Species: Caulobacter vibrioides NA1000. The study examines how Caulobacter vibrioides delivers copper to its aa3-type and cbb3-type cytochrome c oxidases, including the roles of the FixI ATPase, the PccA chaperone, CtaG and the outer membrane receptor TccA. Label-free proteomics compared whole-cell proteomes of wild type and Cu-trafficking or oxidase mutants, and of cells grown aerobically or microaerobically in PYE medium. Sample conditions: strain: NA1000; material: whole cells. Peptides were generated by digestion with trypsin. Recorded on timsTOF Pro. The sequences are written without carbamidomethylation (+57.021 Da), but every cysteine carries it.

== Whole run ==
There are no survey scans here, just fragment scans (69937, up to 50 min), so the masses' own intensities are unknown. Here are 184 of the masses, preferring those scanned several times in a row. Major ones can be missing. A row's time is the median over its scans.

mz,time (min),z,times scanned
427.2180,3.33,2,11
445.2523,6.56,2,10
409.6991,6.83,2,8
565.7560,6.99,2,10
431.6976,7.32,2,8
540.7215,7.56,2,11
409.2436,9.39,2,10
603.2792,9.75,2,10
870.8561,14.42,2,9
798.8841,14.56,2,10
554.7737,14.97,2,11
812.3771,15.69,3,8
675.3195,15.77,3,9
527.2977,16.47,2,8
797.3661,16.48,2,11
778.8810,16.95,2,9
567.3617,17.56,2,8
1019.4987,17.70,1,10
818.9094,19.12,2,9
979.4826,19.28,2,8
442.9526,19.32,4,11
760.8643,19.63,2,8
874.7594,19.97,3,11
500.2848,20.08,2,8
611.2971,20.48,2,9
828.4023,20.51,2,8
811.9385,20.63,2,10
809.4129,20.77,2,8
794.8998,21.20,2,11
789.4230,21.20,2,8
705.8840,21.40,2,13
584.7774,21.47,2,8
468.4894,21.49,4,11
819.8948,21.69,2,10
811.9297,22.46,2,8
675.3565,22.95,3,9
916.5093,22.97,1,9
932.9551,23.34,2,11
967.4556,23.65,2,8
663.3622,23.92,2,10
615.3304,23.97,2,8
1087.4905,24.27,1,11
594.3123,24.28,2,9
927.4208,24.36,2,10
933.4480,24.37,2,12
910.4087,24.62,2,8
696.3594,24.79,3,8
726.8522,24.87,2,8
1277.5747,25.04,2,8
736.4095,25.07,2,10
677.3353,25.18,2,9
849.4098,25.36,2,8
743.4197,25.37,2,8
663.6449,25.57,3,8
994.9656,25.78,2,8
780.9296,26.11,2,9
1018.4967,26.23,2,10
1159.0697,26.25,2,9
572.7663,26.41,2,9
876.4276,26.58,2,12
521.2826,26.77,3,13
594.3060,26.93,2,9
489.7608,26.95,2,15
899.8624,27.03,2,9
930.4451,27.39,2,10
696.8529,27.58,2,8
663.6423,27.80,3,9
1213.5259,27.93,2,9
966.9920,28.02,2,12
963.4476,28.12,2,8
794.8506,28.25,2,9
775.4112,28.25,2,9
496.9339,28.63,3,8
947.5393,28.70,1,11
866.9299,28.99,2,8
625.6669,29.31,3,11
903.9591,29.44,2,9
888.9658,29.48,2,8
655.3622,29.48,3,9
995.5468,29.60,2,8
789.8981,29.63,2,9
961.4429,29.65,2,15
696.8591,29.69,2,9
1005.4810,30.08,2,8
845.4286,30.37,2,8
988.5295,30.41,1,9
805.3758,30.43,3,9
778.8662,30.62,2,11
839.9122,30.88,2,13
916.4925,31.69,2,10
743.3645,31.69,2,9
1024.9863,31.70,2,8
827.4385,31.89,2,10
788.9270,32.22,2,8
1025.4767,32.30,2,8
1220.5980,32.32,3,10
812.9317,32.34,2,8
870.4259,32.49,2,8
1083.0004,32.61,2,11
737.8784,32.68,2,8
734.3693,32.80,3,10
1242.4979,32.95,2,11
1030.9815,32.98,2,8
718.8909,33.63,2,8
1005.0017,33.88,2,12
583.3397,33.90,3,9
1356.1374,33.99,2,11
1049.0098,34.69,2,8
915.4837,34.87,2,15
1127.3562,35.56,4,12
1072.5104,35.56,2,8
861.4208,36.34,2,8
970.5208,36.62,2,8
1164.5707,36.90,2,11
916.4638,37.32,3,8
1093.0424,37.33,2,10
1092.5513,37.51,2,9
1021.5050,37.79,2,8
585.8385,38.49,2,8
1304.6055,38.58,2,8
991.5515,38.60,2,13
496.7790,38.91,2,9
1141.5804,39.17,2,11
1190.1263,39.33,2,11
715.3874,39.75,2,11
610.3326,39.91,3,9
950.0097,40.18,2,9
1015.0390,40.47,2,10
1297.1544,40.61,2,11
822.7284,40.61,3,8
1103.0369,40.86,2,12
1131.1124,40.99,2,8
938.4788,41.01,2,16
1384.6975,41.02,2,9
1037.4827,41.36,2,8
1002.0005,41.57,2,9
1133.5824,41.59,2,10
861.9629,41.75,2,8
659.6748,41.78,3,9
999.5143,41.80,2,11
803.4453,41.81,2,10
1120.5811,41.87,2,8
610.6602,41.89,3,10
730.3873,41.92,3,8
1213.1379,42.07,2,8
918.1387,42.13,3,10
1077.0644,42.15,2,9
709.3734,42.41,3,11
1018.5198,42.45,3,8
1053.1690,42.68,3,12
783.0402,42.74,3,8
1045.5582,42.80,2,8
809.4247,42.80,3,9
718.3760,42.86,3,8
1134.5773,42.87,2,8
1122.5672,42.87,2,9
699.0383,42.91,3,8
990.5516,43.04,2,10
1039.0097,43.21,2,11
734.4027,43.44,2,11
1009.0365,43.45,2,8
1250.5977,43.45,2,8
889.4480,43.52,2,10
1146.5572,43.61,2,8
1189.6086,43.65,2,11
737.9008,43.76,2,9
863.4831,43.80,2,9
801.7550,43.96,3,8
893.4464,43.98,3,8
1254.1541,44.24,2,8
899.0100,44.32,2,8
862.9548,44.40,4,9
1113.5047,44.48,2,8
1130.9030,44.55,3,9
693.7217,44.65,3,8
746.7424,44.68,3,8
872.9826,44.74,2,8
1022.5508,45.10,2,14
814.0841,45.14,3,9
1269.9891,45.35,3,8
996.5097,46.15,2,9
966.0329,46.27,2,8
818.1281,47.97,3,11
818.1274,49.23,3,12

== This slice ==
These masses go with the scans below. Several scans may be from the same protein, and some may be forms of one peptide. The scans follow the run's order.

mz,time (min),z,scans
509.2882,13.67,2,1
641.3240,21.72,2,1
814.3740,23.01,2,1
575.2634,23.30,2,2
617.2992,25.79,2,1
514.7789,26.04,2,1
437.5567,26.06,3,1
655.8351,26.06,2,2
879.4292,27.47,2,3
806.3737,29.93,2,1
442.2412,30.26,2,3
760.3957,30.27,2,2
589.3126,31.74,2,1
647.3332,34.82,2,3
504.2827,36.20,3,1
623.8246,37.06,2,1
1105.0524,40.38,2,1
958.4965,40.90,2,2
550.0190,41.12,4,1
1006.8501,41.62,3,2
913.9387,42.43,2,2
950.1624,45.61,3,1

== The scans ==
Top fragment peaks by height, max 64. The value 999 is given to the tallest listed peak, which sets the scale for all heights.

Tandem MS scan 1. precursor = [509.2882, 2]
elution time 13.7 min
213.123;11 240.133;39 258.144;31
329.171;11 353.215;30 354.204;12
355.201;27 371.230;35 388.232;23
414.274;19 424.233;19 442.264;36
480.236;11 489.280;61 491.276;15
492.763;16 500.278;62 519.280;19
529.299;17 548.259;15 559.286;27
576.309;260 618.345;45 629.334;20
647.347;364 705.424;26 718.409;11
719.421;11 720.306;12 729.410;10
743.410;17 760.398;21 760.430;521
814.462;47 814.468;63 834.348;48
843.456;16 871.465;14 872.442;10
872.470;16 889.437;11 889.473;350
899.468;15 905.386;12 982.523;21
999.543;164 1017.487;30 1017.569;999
Peptide call: KELASTVNR
Estimated probability: 99%
Identified fragments: 388.232 = y3, 489.280 = y4, 576.309 = y5, 647.347 = y6, 760.430 = y7, 889.473 = y8, 258.144 = b2, 371.230 = b3, 442.264 = b4, 529.299 = b5, 729.410 = b7, 843.456 = b8, 559.286 = y5-NH3, 629.334 = y6-H2O, 743.410 = y7-NH3, 871.465 = y8-H2O, 872.442 = y8-NH3, 240.133 = b2-H2O, 353.215 = b3-H2O, 354.204 = b3-NH3, 213.123 = b4-NH3 2+, 414.274 = a4, 500.278 = prec-H2O 2+, 1017.569 = prec

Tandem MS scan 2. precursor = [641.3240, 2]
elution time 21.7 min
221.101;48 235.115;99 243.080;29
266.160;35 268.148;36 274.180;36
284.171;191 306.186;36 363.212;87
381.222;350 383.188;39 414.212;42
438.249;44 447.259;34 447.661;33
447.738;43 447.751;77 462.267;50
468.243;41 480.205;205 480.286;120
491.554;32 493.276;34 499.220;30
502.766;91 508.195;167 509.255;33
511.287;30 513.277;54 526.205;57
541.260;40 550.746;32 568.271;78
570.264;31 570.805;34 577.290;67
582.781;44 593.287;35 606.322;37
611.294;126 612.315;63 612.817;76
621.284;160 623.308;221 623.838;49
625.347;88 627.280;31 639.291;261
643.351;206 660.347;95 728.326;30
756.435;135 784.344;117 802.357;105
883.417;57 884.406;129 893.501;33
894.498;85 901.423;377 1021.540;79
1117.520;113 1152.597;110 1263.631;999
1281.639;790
Peptide call: EMQHLYVPHK
Estimated probability: 50%
Lower-ranked matches: EMQHIYVPHK, 50%
I/L variants: identical fragment masses.
Identified fragments (first sequence): 284.171 = y2, 381.222 = y3, 480.286 = y4, 643.351 = y5, 756.435 = y6, 893.501 = y7, 447.259 = y7 2+, 1021.540 = y8, 511.287 = y8 2+, 1152.597 = y9, 526.205 = b4, 639.291 = b5, 802.357 = b6, 901.423 = b7, 568.271 = b9 2+, 266.160 = y2-H2O, 363.212 = y3-H2O, 502.766 = y8-NH3 2+, 243.080 = b2-H2O, 508.195 = b4-H2O, 621.284 = b5-H2O, 784.344 = b6-H2O, 883.417 = b7-H2O, 884.406 = b7-NH3, 1117.520 = b9-H2O, 611.294 = a5, 1281.639 = prec, 414.212 = int(HLY)

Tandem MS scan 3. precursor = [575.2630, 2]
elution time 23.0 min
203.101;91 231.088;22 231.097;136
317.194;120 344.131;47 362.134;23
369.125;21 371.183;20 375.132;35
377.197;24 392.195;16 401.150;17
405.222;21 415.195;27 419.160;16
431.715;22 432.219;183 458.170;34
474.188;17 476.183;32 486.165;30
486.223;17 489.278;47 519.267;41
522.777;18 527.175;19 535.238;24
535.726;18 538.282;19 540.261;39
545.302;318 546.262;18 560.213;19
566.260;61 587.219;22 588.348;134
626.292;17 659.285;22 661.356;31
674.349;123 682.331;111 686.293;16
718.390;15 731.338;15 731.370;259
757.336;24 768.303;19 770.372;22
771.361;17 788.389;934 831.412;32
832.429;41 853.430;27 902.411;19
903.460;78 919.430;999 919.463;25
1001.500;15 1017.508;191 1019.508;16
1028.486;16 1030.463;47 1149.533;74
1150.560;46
Peptide call: TEMGGELDAAR
Estimated probability: 99%
Identified fragments: 317.194 = y3, 432.219 = y4, 545.302 = y5, 674.349 = y6, 731.370 = y7, 788.389 = y8, 919.430 = y9, 231.097 = b2, 362.134 = b3, 419.160 = b4, 476.183 = b5, 415.195 = y4-NH3, 770.372 = y8-H2O, 771.361 = y8-NH3, 902.411 = y9-NH3, 1030.463 = y10-H2O, 344.131 = b3-H2O, 401.150 = b4-H2O, 458.170 = b5-H2O, 587.219 = b6-H2O, 203.101 = a2, 566.260 = prec-H2O 2+, 375.132 = int(EMGG)

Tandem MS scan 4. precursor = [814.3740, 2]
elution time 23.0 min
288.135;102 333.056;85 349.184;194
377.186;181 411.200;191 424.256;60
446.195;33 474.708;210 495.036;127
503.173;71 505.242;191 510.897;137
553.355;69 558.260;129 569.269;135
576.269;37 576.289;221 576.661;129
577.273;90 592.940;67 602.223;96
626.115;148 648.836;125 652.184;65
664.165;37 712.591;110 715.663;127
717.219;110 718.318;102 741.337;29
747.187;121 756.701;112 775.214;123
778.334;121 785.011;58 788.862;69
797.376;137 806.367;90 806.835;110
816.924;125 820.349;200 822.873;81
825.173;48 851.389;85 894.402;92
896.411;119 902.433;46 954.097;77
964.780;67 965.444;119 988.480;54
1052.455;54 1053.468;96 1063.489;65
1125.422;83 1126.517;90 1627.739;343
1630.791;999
Peptide call: FTGAQASADM[+15.9949]TENLR
Estimated probability: 90%
Identified fragments: 894.402 = y7, 965.444 = y8, 1052.455 = y9, 377.186 = b4, 505.242 = b5, 576.269 = b6, 474.708 = y8-NH3 2+, 288.135 = b3-H2O, 558.260 = b6-H2O, 1627.739 = prec

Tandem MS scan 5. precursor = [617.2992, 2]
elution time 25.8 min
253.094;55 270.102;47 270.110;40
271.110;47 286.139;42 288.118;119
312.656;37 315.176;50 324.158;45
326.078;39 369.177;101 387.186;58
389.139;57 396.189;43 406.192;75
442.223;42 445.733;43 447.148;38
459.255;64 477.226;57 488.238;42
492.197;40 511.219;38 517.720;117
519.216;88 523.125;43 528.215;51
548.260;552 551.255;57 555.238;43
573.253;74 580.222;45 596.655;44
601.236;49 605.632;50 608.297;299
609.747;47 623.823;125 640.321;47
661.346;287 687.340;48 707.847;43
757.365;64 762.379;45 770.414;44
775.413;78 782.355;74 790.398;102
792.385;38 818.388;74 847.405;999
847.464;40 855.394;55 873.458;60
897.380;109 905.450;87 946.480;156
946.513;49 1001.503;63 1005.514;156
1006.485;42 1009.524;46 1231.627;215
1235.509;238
Peptide call: GETVGEIAACAR
Estimated probability: 99%
Identified fragments: 406.192 = y3, 477.226 = y4, 548.260 = y5, 661.346 = y6, 790.398 = y7, 847.405 = y8, 946.480 = y9, 288.118 = b3, 387.186 = b4, 573.253 = b6, 757.365 = b8, 270.110 = b3-H2O, 369.177 = b4-H2O, 555.238 = b6-H2O, 608.297 = prec-H2O 2+, 286.139 = int(VGE)

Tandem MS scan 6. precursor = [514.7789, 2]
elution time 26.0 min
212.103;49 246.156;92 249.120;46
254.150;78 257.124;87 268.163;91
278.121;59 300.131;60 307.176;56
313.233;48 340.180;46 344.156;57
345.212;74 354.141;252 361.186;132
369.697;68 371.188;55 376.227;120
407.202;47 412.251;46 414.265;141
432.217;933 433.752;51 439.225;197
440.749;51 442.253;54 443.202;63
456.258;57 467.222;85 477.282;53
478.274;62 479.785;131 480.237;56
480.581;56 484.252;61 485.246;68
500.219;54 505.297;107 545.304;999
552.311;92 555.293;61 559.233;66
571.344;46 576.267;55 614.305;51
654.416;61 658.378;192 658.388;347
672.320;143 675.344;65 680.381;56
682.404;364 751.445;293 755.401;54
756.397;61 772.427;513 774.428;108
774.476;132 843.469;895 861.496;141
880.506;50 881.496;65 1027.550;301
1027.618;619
Peptide call: GQANLLADAR
Estimated probability: 99%
Identified fragments: 246.156 = y2, 361.186 = y3, 432.217 = y4, 545.304 = y5, 658.388 = y6, 772.427 = y7, 843.469 = y8, 257.124 = b3, 484.252 = b5, 344.156 = y3-NH3, 755.401 = y7-NH3, 354.141 = b4-NH3, 467.222 = b5-NH3, 456.258 = a5

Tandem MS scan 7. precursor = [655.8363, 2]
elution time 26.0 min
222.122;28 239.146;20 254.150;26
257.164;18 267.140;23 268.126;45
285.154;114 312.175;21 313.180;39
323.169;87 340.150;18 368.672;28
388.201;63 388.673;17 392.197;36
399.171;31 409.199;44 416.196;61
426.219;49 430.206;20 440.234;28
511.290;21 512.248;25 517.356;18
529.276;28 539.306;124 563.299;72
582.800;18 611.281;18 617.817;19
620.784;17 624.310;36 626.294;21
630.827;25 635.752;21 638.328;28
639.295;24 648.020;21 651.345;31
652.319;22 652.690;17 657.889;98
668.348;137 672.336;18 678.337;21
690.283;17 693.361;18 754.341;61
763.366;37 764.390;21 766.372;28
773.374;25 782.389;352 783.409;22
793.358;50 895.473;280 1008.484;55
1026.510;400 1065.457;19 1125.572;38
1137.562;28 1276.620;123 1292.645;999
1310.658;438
Peptide call: QGVMINELNHR
Estimated probability: 99%
Identified fragments: 312.175 = y2, 426.219 = y3, 539.306 = y4, 668.348 = y5, 782.389 = y6, 895.473 = y7, 1026.510 = y8, 1125.572 = y9, 563.299 = y9 2+, 285.154 = b3, 416.196 = b4, 529.276 = b5, 409.199 = y3-NH3, 764.390 = y6-H2O, 582.800 = y10-H2O 2+, 267.140 = b3-H2O, 268.126 = b3-NH3, 399.171 = b4-NH3, 512.248 = b5-NH3, 626.294 = b6-NH3, 754.341 = b7-H2O, 257.164 = a3, 388.201 = a4, 1310.658 = prec

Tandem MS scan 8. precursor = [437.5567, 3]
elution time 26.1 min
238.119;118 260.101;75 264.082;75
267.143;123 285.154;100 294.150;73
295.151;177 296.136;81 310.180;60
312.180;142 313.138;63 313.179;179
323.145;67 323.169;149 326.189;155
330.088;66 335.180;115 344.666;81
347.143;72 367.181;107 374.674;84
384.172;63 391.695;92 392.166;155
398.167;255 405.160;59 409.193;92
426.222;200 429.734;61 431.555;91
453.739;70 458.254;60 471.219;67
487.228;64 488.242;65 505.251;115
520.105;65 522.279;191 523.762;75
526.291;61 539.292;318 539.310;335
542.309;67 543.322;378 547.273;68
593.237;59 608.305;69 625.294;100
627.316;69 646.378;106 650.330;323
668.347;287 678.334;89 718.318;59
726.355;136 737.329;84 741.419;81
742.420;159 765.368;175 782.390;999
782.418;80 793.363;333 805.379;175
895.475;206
The same neutral mass as scan 7, in a different charge state and at about the same time. Shared peaks include that scan's b3, y2, y3, y4, y5, y6 and y7.
Peptide call: QGVMINELNHR
Estimated probability: 99%
Identified fragments: 312.180 = y2, 426.222 = y3, 539.310 = y4, 668.347 = y5, 782.390 = y6, 391.695 = y6 2+, 895.475 = y7, 285.154 = b3, 295.151 = y2-NH3, 409.193 = y3-NH3, 522.279 = y4-NH3, 650.330 = y5-H2O, 765.368 = y6-NH3, 505.251 = y8-NH3 2+, 267.143 = b3-H2O, 431.555 = prec-H2O 3+, 471.219 = int(NELN)

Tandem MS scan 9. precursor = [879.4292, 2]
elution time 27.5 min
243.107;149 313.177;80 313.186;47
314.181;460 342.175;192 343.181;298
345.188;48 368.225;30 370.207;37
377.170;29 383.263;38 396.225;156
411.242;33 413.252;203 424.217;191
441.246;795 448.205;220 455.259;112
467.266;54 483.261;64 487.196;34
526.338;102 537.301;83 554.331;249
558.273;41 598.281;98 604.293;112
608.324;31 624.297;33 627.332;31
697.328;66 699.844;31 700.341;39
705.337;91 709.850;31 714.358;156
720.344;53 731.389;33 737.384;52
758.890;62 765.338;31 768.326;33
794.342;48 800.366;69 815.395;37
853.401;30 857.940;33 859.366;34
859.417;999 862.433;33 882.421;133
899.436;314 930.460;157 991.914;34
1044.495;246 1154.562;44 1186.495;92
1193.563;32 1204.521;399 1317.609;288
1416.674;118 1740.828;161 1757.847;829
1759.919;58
Peptide call: AGNVVICNAPGTGVADDK
Estimated probability: 99%
Identified fragments: 377.170 = y3, 448.205 = y4, 604.293 = y6, 705.337 = y7, 859.417 = y9, 930.460 = y10, 1044.495 = y11, 1204.521 = y12, 1317.609 = y13, 1416.674 = y14, 815.395 = y16 2+, 243.107 = b3, 342.175 = b4, 441.246 = b5, 554.331 = b6, 714.358 = b7, 899.436 = b9, 1154.562 = b12, 1186.495 = y12-H2O, 699.844 = y14-H2O 2+, 700.341 = y14-NH3 2+, 424.217 = b5-NH3, 537.301 = b6-NH3, 697.328 = b7-NH3, 882.421 = b9-NH3, 1193.563 = b13-H2O, 314.181 = a4, 413.252 = a5, 526.338 = a6, 1757.847 = prec, 313.186 = int(NVV), 370.207 = int(GNVV)

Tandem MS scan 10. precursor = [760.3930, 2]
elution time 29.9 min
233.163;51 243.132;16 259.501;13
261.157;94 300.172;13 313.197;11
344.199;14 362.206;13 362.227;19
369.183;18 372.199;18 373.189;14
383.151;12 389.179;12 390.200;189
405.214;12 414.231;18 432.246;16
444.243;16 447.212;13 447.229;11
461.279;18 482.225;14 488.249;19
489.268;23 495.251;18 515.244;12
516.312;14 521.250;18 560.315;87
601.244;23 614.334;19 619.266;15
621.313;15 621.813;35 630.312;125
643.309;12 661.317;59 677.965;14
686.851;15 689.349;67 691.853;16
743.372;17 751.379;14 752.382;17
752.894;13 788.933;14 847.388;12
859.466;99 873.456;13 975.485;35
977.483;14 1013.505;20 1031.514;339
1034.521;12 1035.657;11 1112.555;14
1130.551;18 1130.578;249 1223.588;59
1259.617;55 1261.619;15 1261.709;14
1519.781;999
Peptide call: FLEVGDVAEQEKR
Estimated probability: 99%
Identified fragments: 560.315 = y4, 689.349 = y5, 859.466 = y7, 1031.514 = y9, 1130.578 = y10, 1259.617 = y11, 630.312 = y11 2+, 686.851 = y12 2+, 261.157 = b2, 390.200 = b3, 489.268 = b4, 661.317 = b6, 743.372 = y6-NH3, 1013.505 = y9-H2O, 1112.555 = y10-H2O, 621.313 = y11-H2O 2+, 621.813 = y11-NH3 2+, 372.199 = b3-H2O, 643.309 = b6-H2O, 233.163 = a2, 362.206 = a3, 751.379 = prec-H2O 2+, 243.132 = int(LE), 515.244 = int(EQEK)

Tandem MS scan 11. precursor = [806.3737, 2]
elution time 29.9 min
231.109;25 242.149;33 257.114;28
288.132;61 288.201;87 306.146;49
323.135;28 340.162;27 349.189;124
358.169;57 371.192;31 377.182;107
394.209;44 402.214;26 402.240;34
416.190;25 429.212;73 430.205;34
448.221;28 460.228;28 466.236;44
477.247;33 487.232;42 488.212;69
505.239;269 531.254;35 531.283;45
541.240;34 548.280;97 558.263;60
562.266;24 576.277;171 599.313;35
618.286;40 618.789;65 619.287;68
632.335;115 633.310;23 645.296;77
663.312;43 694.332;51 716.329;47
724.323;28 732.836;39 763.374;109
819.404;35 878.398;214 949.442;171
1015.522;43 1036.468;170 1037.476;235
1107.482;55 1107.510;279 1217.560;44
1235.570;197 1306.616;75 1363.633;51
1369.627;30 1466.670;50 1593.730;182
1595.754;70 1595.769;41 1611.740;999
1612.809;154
Compared with scan 4, this peptide measures about 16.00 Da lighter. Recurring here: scan 4's b4, b5 and b6. Moved by the same mass: scan 4's y7 to 878.398, y8 to 949.442, y9 to 1036.468.
Peptide call: FTGAQASADMTENLR
Estimated probability: 99%
Identified fragments: 288.201 = y2, 402.240 = y3, 531.283 = y4, 632.335 = y5, 763.374 = y6, 878.398 = y7, 949.442 = y8, 1036.468 = y9, 1107.510 = y10, 1235.570 = y11, 618.286 = y11 2+, 1306.616 = y12, 1363.633 = y13, 732.836 = y14 2+, 306.146 = b3, 377.182 = b4, 505.239 = b5, 576.277 = b6, 663.312 = b7, 1217.560 = y11-H2O, 724.323 = y14-NH3 2+, 231.109 = b2-H2O, 288.132 = b3-H2O, 487.232 = b5-H2O, 488.212 = b5-NH3, 558.263 = b6-H2O, 645.296 = b7-H2O, 716.329 = b8-H2O, 349.189 = a4, 477.247 = a5, 548.280 = a6, 1611.740 = prec, 358.169 = int(TGAQ)

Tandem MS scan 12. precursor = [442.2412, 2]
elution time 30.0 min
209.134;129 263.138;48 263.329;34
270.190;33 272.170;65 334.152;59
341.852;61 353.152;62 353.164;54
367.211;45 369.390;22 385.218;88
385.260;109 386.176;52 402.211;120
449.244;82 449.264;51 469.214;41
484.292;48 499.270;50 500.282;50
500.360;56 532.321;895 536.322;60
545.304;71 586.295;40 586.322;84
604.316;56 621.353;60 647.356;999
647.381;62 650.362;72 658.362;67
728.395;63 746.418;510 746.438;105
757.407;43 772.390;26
Peptide call: HVDLRPF
Estimated probability: 98%
Identified fragments: 263.138 = y2, 532.321 = y4, 647.356 = y5, 746.418 = y6, 621.353 = b5, 402.211 = y3-NH3, 728.395 = y6-H2O, 334.152 = b3-H2O, 604.316 = b5-NH3, 270.190 = int(LR), 385.218 = int(DLR)

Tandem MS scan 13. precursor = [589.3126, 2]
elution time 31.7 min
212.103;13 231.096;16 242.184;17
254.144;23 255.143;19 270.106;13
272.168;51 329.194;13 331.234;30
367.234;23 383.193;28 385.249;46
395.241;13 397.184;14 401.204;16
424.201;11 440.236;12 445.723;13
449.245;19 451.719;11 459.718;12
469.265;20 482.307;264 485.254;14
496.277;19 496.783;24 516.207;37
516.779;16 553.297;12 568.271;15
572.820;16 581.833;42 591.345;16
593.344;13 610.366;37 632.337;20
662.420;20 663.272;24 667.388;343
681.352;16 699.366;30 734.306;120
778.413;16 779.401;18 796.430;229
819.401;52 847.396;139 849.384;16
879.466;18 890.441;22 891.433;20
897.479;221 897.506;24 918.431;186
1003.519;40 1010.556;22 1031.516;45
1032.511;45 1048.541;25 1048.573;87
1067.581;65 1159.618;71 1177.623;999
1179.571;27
Peptide call: ERDDFALAIK
Estimated probability: 99%
Identified fragments: 331.234 = y3, 662.420 = y6, 1048.573 = y9, 516.207 = b4, 663.272 = b5, 734.306 = b6, 847.396 = b7, 424.201 = b7 2+, 918.431 = b8, 459.718 = b8 2+, 1031.516 = b9, 819.401 = a7, 890.441 = a8, 1003.519 = a9, 1177.623 = prec, 1032.511 = b9 isotope

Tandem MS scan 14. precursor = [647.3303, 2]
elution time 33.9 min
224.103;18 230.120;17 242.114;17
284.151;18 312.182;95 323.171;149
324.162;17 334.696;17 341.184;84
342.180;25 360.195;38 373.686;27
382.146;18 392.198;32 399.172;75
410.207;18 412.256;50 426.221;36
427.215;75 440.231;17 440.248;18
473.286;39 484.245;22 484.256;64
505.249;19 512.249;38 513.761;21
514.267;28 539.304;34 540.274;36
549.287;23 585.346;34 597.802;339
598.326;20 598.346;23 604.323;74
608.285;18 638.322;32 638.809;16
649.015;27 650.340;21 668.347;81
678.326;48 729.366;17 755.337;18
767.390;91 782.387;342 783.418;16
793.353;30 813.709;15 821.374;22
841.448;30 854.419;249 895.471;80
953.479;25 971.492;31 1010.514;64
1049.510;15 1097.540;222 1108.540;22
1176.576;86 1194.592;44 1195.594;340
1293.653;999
Peptide call: VPSGVSYMLANR
Estimated probability: 90%
Identified fragments: 360.195 = y3, 473.286 = y4, 604.323 = y5, 767.390 = y6, 854.419 = y7, 953.479 = y8, 1010.514 = y9, 1097.540 = y10, 1194.592 = y11, 597.802 = y11 2+, 341.184 = b4, 440.248 = b5, 821.374 = b8, 540.274 = y10-H2O 2+, 1176.576 = y11-H2O, 323.171 = b4-H2O, 412.256 = a5, 638.322 = prec-H2O 2+, 638.809 = prec-NH3 2+, 1293.653 = prec, 224.103 = int(PSG-H2O), 242.114 = int(PSG), 382.146 = int(SYM)
Apparently also in the isolation window: RVDNLMIELDGTPNKAR, charge 3, m/z 648.01; its peaks: 585.346 = y5, 598.326 = b5, 729.366 = b6, 971.492 = b8

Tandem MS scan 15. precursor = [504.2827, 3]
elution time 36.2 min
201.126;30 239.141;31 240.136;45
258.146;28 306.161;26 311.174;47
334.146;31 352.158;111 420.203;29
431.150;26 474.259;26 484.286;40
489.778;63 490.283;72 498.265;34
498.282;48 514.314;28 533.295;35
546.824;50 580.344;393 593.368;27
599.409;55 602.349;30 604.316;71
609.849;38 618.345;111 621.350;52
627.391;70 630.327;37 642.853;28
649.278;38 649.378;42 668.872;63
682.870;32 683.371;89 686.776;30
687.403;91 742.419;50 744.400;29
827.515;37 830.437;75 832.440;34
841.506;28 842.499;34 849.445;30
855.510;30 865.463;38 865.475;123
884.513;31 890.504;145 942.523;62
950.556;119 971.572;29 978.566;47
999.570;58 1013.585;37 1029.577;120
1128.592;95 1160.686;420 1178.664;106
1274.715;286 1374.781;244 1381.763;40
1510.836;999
Against scan 12, the neutral mass is about 627.36 Da heavier. Recurring here: that scan's b5. Moved by the same mass: scan 12's y2 to 890.504 (y8 here), y5 to 1274.715 (y11 here).
Peptide call: HVDLRPFILSGEK
Estimated probability: 99%
Identified fragments: 420.203 = y4, 533.295 = y5, 890.504 = y8, 580.344 = y10 2+, 1274.715 = y11, 687.403 = y12 2+, 352.158 = b3, 621.350 = b5, 311.174 = b5 2+, 865.463 = b7, 978.566 = b8, 489.778 = b8 2+, 1178.664 = b10, 618.345 = b11 2+, 682.870 = b12 2+, 258.146 = y2-H2O, 1029.577 = y9-NH3, 334.146 = b3-H2O, 604.316 = b5-NH3, 950.556 = a8, 498.282 = prec-H2O 3+, 1510.836 = prec, 484.286 = int(VDLR), 514.314 = int(LRPF), 490.283 = b8 2+ isotope

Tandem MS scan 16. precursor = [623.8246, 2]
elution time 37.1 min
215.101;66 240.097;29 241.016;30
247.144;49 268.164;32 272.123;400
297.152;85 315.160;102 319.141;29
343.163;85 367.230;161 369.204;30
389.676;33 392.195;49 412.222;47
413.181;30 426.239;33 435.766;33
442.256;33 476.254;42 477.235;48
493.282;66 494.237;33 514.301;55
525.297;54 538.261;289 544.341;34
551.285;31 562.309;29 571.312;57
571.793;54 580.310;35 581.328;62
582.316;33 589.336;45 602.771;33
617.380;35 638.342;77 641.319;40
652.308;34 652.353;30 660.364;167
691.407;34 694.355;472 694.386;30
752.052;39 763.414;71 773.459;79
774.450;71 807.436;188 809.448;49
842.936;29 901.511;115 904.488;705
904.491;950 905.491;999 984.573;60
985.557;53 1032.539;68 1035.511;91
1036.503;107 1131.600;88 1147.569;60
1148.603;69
Peptide call: VDGAPLGVFTDR
Estimated probability: 99%
Identified fragments: 538.261 = y4, 694.355 = y6, 807.436 = y7, 904.488 = y8, 1032.539 = y10, 1147.569 = y11, 215.101 = b2, 272.123 = b3, 343.163 = b4, 268.164 = int(PLG), 367.230 = int(PLGV), 514.301 = int(PLGVF)

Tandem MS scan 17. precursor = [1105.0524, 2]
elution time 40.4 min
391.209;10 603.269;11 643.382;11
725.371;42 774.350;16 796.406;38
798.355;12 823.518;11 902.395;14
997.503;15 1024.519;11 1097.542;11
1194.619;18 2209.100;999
Peptide call: NTMQDLAQLGLLDAPHTSAGR
Estimated probability: 90%
Identified fragments: 725.371 = y7, 796.406 = y8, 1024.519 = y10, 1194.619 = y12, 997.503 = y19 2+, 774.350 = b7, 902.395 = b8, 2209.100 = prec

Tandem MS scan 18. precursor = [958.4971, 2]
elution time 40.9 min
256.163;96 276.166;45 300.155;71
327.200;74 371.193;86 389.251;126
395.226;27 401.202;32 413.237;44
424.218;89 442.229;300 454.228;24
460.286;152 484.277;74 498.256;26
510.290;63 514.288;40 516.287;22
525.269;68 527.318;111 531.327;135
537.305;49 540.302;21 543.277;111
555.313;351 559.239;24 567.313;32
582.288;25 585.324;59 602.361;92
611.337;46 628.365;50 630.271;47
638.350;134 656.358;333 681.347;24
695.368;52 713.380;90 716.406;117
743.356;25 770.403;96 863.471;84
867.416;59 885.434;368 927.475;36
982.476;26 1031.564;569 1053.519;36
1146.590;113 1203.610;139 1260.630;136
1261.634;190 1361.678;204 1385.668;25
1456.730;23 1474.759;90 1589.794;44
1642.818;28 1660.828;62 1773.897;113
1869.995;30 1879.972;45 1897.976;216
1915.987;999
Peptide call: AALADLTGGDPAFNAAALTR
Estimated probability: 99%
Identified fragments: 276.166 = y2, 389.251 = y3, 460.286 = y4, 531.327 = y5, 602.361 = y6, 716.406 = y7, 863.471 = y8, 1031.564 = y10, 516.287 = y10 2+, 1146.590 = y11, 1203.610 = y12, 1260.630 = y13, 1361.678 = y14, 681.347 = y14 2+, 1474.759 = y15, 1589.794 = y16, 1660.828 = y17, 1773.897 = y18, 256.163 = b3, 327.200 = b4, 442.229 = b5, 555.313 = b6, 656.358 = b7, 713.380 = b8, 770.403 = b9, 885.434 = b10, 982.476 = b11, 1053.519 = b12, 1385.668 = b15, 1642.818 = y17-H2O, 424.218 = b5-H2O, 537.305 = b6-H2O, 638.350 = b7-H2O, 695.368 = b8-H2O, 867.416 = b10-H2O, 527.318 = a6, 628.365 = a7, 1915.987 = prec, 300.155 = int(LAD), 371.193 = int(ALAD), 401.202 = int(ADLT), 413.237 = int(LADL), 1261.634 = y13 isotope

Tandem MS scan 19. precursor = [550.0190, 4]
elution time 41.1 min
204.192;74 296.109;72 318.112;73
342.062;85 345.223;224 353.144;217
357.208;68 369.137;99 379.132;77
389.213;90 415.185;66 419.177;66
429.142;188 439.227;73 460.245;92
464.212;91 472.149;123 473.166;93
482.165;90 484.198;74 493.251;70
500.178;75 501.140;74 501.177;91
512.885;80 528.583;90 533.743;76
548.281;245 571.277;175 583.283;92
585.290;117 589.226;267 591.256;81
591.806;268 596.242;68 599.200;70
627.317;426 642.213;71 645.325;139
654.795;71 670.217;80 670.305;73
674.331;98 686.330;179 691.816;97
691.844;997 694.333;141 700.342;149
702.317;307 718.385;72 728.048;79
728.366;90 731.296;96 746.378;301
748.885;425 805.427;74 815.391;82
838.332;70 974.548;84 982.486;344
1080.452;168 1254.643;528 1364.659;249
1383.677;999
Peptide call: EADMAALIEASLGAHGDRVDR
Estimated probability: 90%
Identified fragments: 389.213 = y3, 982.486 = y9, 548.281 = y10 2+, 591.806 = y11 2+, 627.317 = y12 2+, 691.844 = y13 2+, 589.226 = b6, 702.317 = b7, 815.391 = b8, 700.342 = y6-NH3, 583.283 = y11-NH3 2+, 1364.659 = y13-H2O, 429.142 = b4-H2O, 500.178 = b5-H2O, 318.112 = int(ADM)

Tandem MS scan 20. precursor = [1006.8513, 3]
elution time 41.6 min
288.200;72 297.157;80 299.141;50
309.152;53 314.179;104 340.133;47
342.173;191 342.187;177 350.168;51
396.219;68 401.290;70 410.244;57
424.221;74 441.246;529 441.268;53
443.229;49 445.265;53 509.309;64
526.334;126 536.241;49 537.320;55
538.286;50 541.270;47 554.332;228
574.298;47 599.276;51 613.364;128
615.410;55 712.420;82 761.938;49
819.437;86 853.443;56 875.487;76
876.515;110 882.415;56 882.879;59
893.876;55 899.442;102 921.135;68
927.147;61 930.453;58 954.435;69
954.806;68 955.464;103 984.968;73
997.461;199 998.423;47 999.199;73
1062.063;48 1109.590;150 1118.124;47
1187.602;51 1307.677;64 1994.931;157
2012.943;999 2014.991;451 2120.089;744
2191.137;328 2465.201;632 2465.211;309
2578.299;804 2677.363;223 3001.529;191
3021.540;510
Relative to scan 9, the neutral mass is about 1260.69 Da heavier. Recurring here: scan 9's b4, b5, b6 and b9. Moved by the same mass: that scan's y9 to 2120.089 (y20 here), y10 to 2191.137 (y21 here), y12 to 2465.211 (y23 here), y13 to 2578.299 (y24 here), y14 to 2677.363 (y25 here).
Peptide call: AGNVVICNAPGTGVADDKAVYAYVPDIIR
Estimated probability: 90%
Identified fragments: 288.200 = y2, 401.290 = y3, 613.364 = y5, 875.487 = y7, 1109.590 = y9, 819.437 = y14 2+, 2120.089 = y20, 2191.137 = y21, 2465.211 = y23, 2578.299 = y24, 2677.363 = y25, 342.173 = b4, 441.246 = b5, 554.332 = b6, 899.442 = b9, 955.464 = b20 2+, 424.221 = b5-NH3, 882.415 = b9-NH3, 526.334 = a6

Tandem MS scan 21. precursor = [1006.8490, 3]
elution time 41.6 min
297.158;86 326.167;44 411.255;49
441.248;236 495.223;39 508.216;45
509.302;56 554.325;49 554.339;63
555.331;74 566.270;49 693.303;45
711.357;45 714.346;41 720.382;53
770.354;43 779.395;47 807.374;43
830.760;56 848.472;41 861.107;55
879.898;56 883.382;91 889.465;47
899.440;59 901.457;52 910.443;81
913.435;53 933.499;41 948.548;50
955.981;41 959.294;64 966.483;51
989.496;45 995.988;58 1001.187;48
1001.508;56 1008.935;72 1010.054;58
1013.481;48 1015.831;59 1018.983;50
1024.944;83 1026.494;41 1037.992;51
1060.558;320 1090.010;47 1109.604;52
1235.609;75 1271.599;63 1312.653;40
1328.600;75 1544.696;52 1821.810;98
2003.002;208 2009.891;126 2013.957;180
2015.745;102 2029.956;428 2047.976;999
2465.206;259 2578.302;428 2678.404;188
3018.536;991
Same precursor as scan 20 and at about the same time. Shared peaks include that scan's b5, b6, b9, y9, y23 and y24.
Peptide call: AGNVVICNAPGTGVADDKAVYAYVPDIIR
Estimated probability: 60%
Lower-ranked matches: none of these, 40%
Identified fragments: 1109.604 = y9, 1060.558 = y20 2+, 2465.206 = y23, 2578.302 = y24, 441.248 = b5, 554.325 = b6, 714.346 = b7, 899.440 = b9, 1001.187 = prec-NH3 3+, 3018.536 = prec

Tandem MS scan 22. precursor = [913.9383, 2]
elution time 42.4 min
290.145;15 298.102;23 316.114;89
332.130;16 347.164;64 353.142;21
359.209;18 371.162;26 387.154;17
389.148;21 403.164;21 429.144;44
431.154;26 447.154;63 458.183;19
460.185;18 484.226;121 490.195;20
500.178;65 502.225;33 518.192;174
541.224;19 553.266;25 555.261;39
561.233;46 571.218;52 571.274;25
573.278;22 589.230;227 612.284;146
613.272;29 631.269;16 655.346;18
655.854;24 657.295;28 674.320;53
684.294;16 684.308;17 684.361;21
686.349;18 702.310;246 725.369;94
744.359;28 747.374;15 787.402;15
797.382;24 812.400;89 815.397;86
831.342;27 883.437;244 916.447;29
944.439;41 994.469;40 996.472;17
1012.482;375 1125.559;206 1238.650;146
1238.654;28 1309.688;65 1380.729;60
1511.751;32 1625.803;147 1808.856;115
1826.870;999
Compared with scan 19, this peptide measures about 370.18 Da lighter. Recurring here: that scan's b6, b7 and b8.
Peptide call: EADMAALIEASLGAHGDR
Estimated probability: 99%
Identified fragments: 290.145 = y2, 347.164 = y3, 484.226 = y4, 555.261 = y5, 612.284 = y6, 725.369 = y7, 812.400 = y8, 883.437 = y9, 1012.482 = y10, 1125.559 = y11, 1238.650 = y12, 1309.688 = y13, 655.346 = y13 2+, 1380.729 = y14, 1511.751 = y15, 316.114 = b3, 447.154 = b4, 518.192 = b5, 589.230 = b6, 702.310 = b7, 815.397 = b8, 944.439 = b9, 994.469 = y10-H2O, 747.374 = y15-H2O 2+, 298.102 = b3-H2O, 429.144 = b4-H2O, 500.178 = b5-H2O, 571.218 = b6-H2O, 684.308 = b7-H2O, 797.382 = b8-H2O, 490.195 = a5, 561.233 = a6, 674.320 = a7, 787.402 = a8, 916.447 = a9, 1826.870 = prec, 389.148 = int(ADMA)

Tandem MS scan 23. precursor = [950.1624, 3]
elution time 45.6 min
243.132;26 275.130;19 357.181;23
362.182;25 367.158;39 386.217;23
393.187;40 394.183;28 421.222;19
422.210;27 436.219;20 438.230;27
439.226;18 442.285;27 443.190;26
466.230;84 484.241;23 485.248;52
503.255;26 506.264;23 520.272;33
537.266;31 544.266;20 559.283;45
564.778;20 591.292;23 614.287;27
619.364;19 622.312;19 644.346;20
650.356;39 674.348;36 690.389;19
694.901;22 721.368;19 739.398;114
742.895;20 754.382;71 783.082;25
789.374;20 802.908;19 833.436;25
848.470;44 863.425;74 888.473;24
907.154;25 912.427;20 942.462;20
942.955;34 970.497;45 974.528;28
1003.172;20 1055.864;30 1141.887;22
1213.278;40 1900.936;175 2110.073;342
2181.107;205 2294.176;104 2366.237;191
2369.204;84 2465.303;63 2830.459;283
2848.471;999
Peptide call: EGPTVALAPHTAVGLSMVFHELATNSAK
Estimated probability: 90%
Identified fragments: 520.272 = y5, 833.436 = y8, 970.497 = y9, 559.283 = y10 2+, 674.348 = y12 2+, 802.908 = y15 2+, 2110.073 = y20, 2181.107 = y21, 2294.176 = y22, 484.241 = b5, 739.398 = b8, 367.158 = b4-H2O, 466.230 = b5-H2O, 537.266 = b6-H2O, 650.356 = b7-H2O, 2848.471 = prec

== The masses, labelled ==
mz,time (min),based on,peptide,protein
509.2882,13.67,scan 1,KELASTVNR,histidine kinase (A0A0H3CB64)
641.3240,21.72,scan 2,EMQHLYVPHK (I or L uncertain),Circularly permuted ATP-grasp type 2 protein (A0A0H3C758)
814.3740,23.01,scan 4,FTGAQASADM[+15.9949]TENLR,histidine kinase (A0A0H3CB64)
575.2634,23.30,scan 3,TEMGGELDAAR,hrcA
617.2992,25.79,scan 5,GETVGEIAACAR,trpD
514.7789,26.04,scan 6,GQANLLADAR,hrcA
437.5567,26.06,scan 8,QGVMINELNHR,histidine kinase (A0A0H3CB64)
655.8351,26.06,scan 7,QGVMINELNHR,histidine kinase (A0A0H3CB64)
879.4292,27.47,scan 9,AGNVVICNAPGTGVADDK,Circularly permuted ATP-grasp type 2 protein (A0A0H3C758)
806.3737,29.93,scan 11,FTGAQASADMTENLR,histidine kinase (A0A0H3CB64)
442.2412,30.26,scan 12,HVDLRPF,Circularly permuted ATP-grasp type 2 protein (A0A0H3C758)
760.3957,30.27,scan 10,FLEVGDVAEQEKR,hrcA
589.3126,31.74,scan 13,ERDDFALAIK,Circularly permuted ATP-grasp type 2 protein (A0A0H3C758)
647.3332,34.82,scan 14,VPSGVSYMLANR,Circularly permuted ATP-grasp type 2 protein (A0A0H3C758)
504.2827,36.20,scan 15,HVDLRPFILSGEK,Circularly permuted ATP-grasp type 2 protein (A0A0H3C758)
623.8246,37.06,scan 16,VDGAPLGVFTDR,histidine kinase (A0A0H3CB64)
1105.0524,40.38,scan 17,NTMQDLAQLGLLDAPHTSAGR,hrcA
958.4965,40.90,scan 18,AALADLTGGDPAFNAAALTR,trpD
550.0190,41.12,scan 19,EADMAALIEASLGAHGDRVDR,histidine kinase (A0A0H3CB64)
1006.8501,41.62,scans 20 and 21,AGNVVICNAPGTGVADDKAVYAYVPDIIR,Circularly permuted ATP-grasp type 2 protein (A0A0H3C758)
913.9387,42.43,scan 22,EADMAALIEASLGAHGDR,histidine kinase (A0A0H3CB64)
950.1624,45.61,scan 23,EGPTVALAPHTAVGLSMVFHELATNSAK,histidine kinase (A0A0H3CB64)

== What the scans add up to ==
- Scans 1, 4, 7, 8, 11, 16, 19, 22 and 23: 7 peptides of histidine kinase (CCNA_03003, A0A0H3CB64). These scans cover residues 223-237, 275-283, 362-372, 391-402 and 420-468 of its 556 residues.
- Scans 2, 9, 12, 13, 14, 15 and 20: 7 peptides of Circularly permuted ATP-grasp type 2 protein (CCNA_01674, A0A0H3C758). These scans cover residues 148-157, 184-195, 322-350, 406-415 and 444-456 of its 506 residues. Scan 21 may belong here too.
- Scans 3, 6, 10 and 17: 4 peptides of Heat-inducible transcription repressor HrcA (hrcA, B8GXP3). These scans cover residues 59-79, 93-105, 209-219 and 251-260 of its 358 residues.
- Scans 5 and 18: 2 peptides of Anthranilate phosphoribosyltransferase (trpD, B8GWP8). These scans cover residues 51-62 and 259-278 of its 341 residues.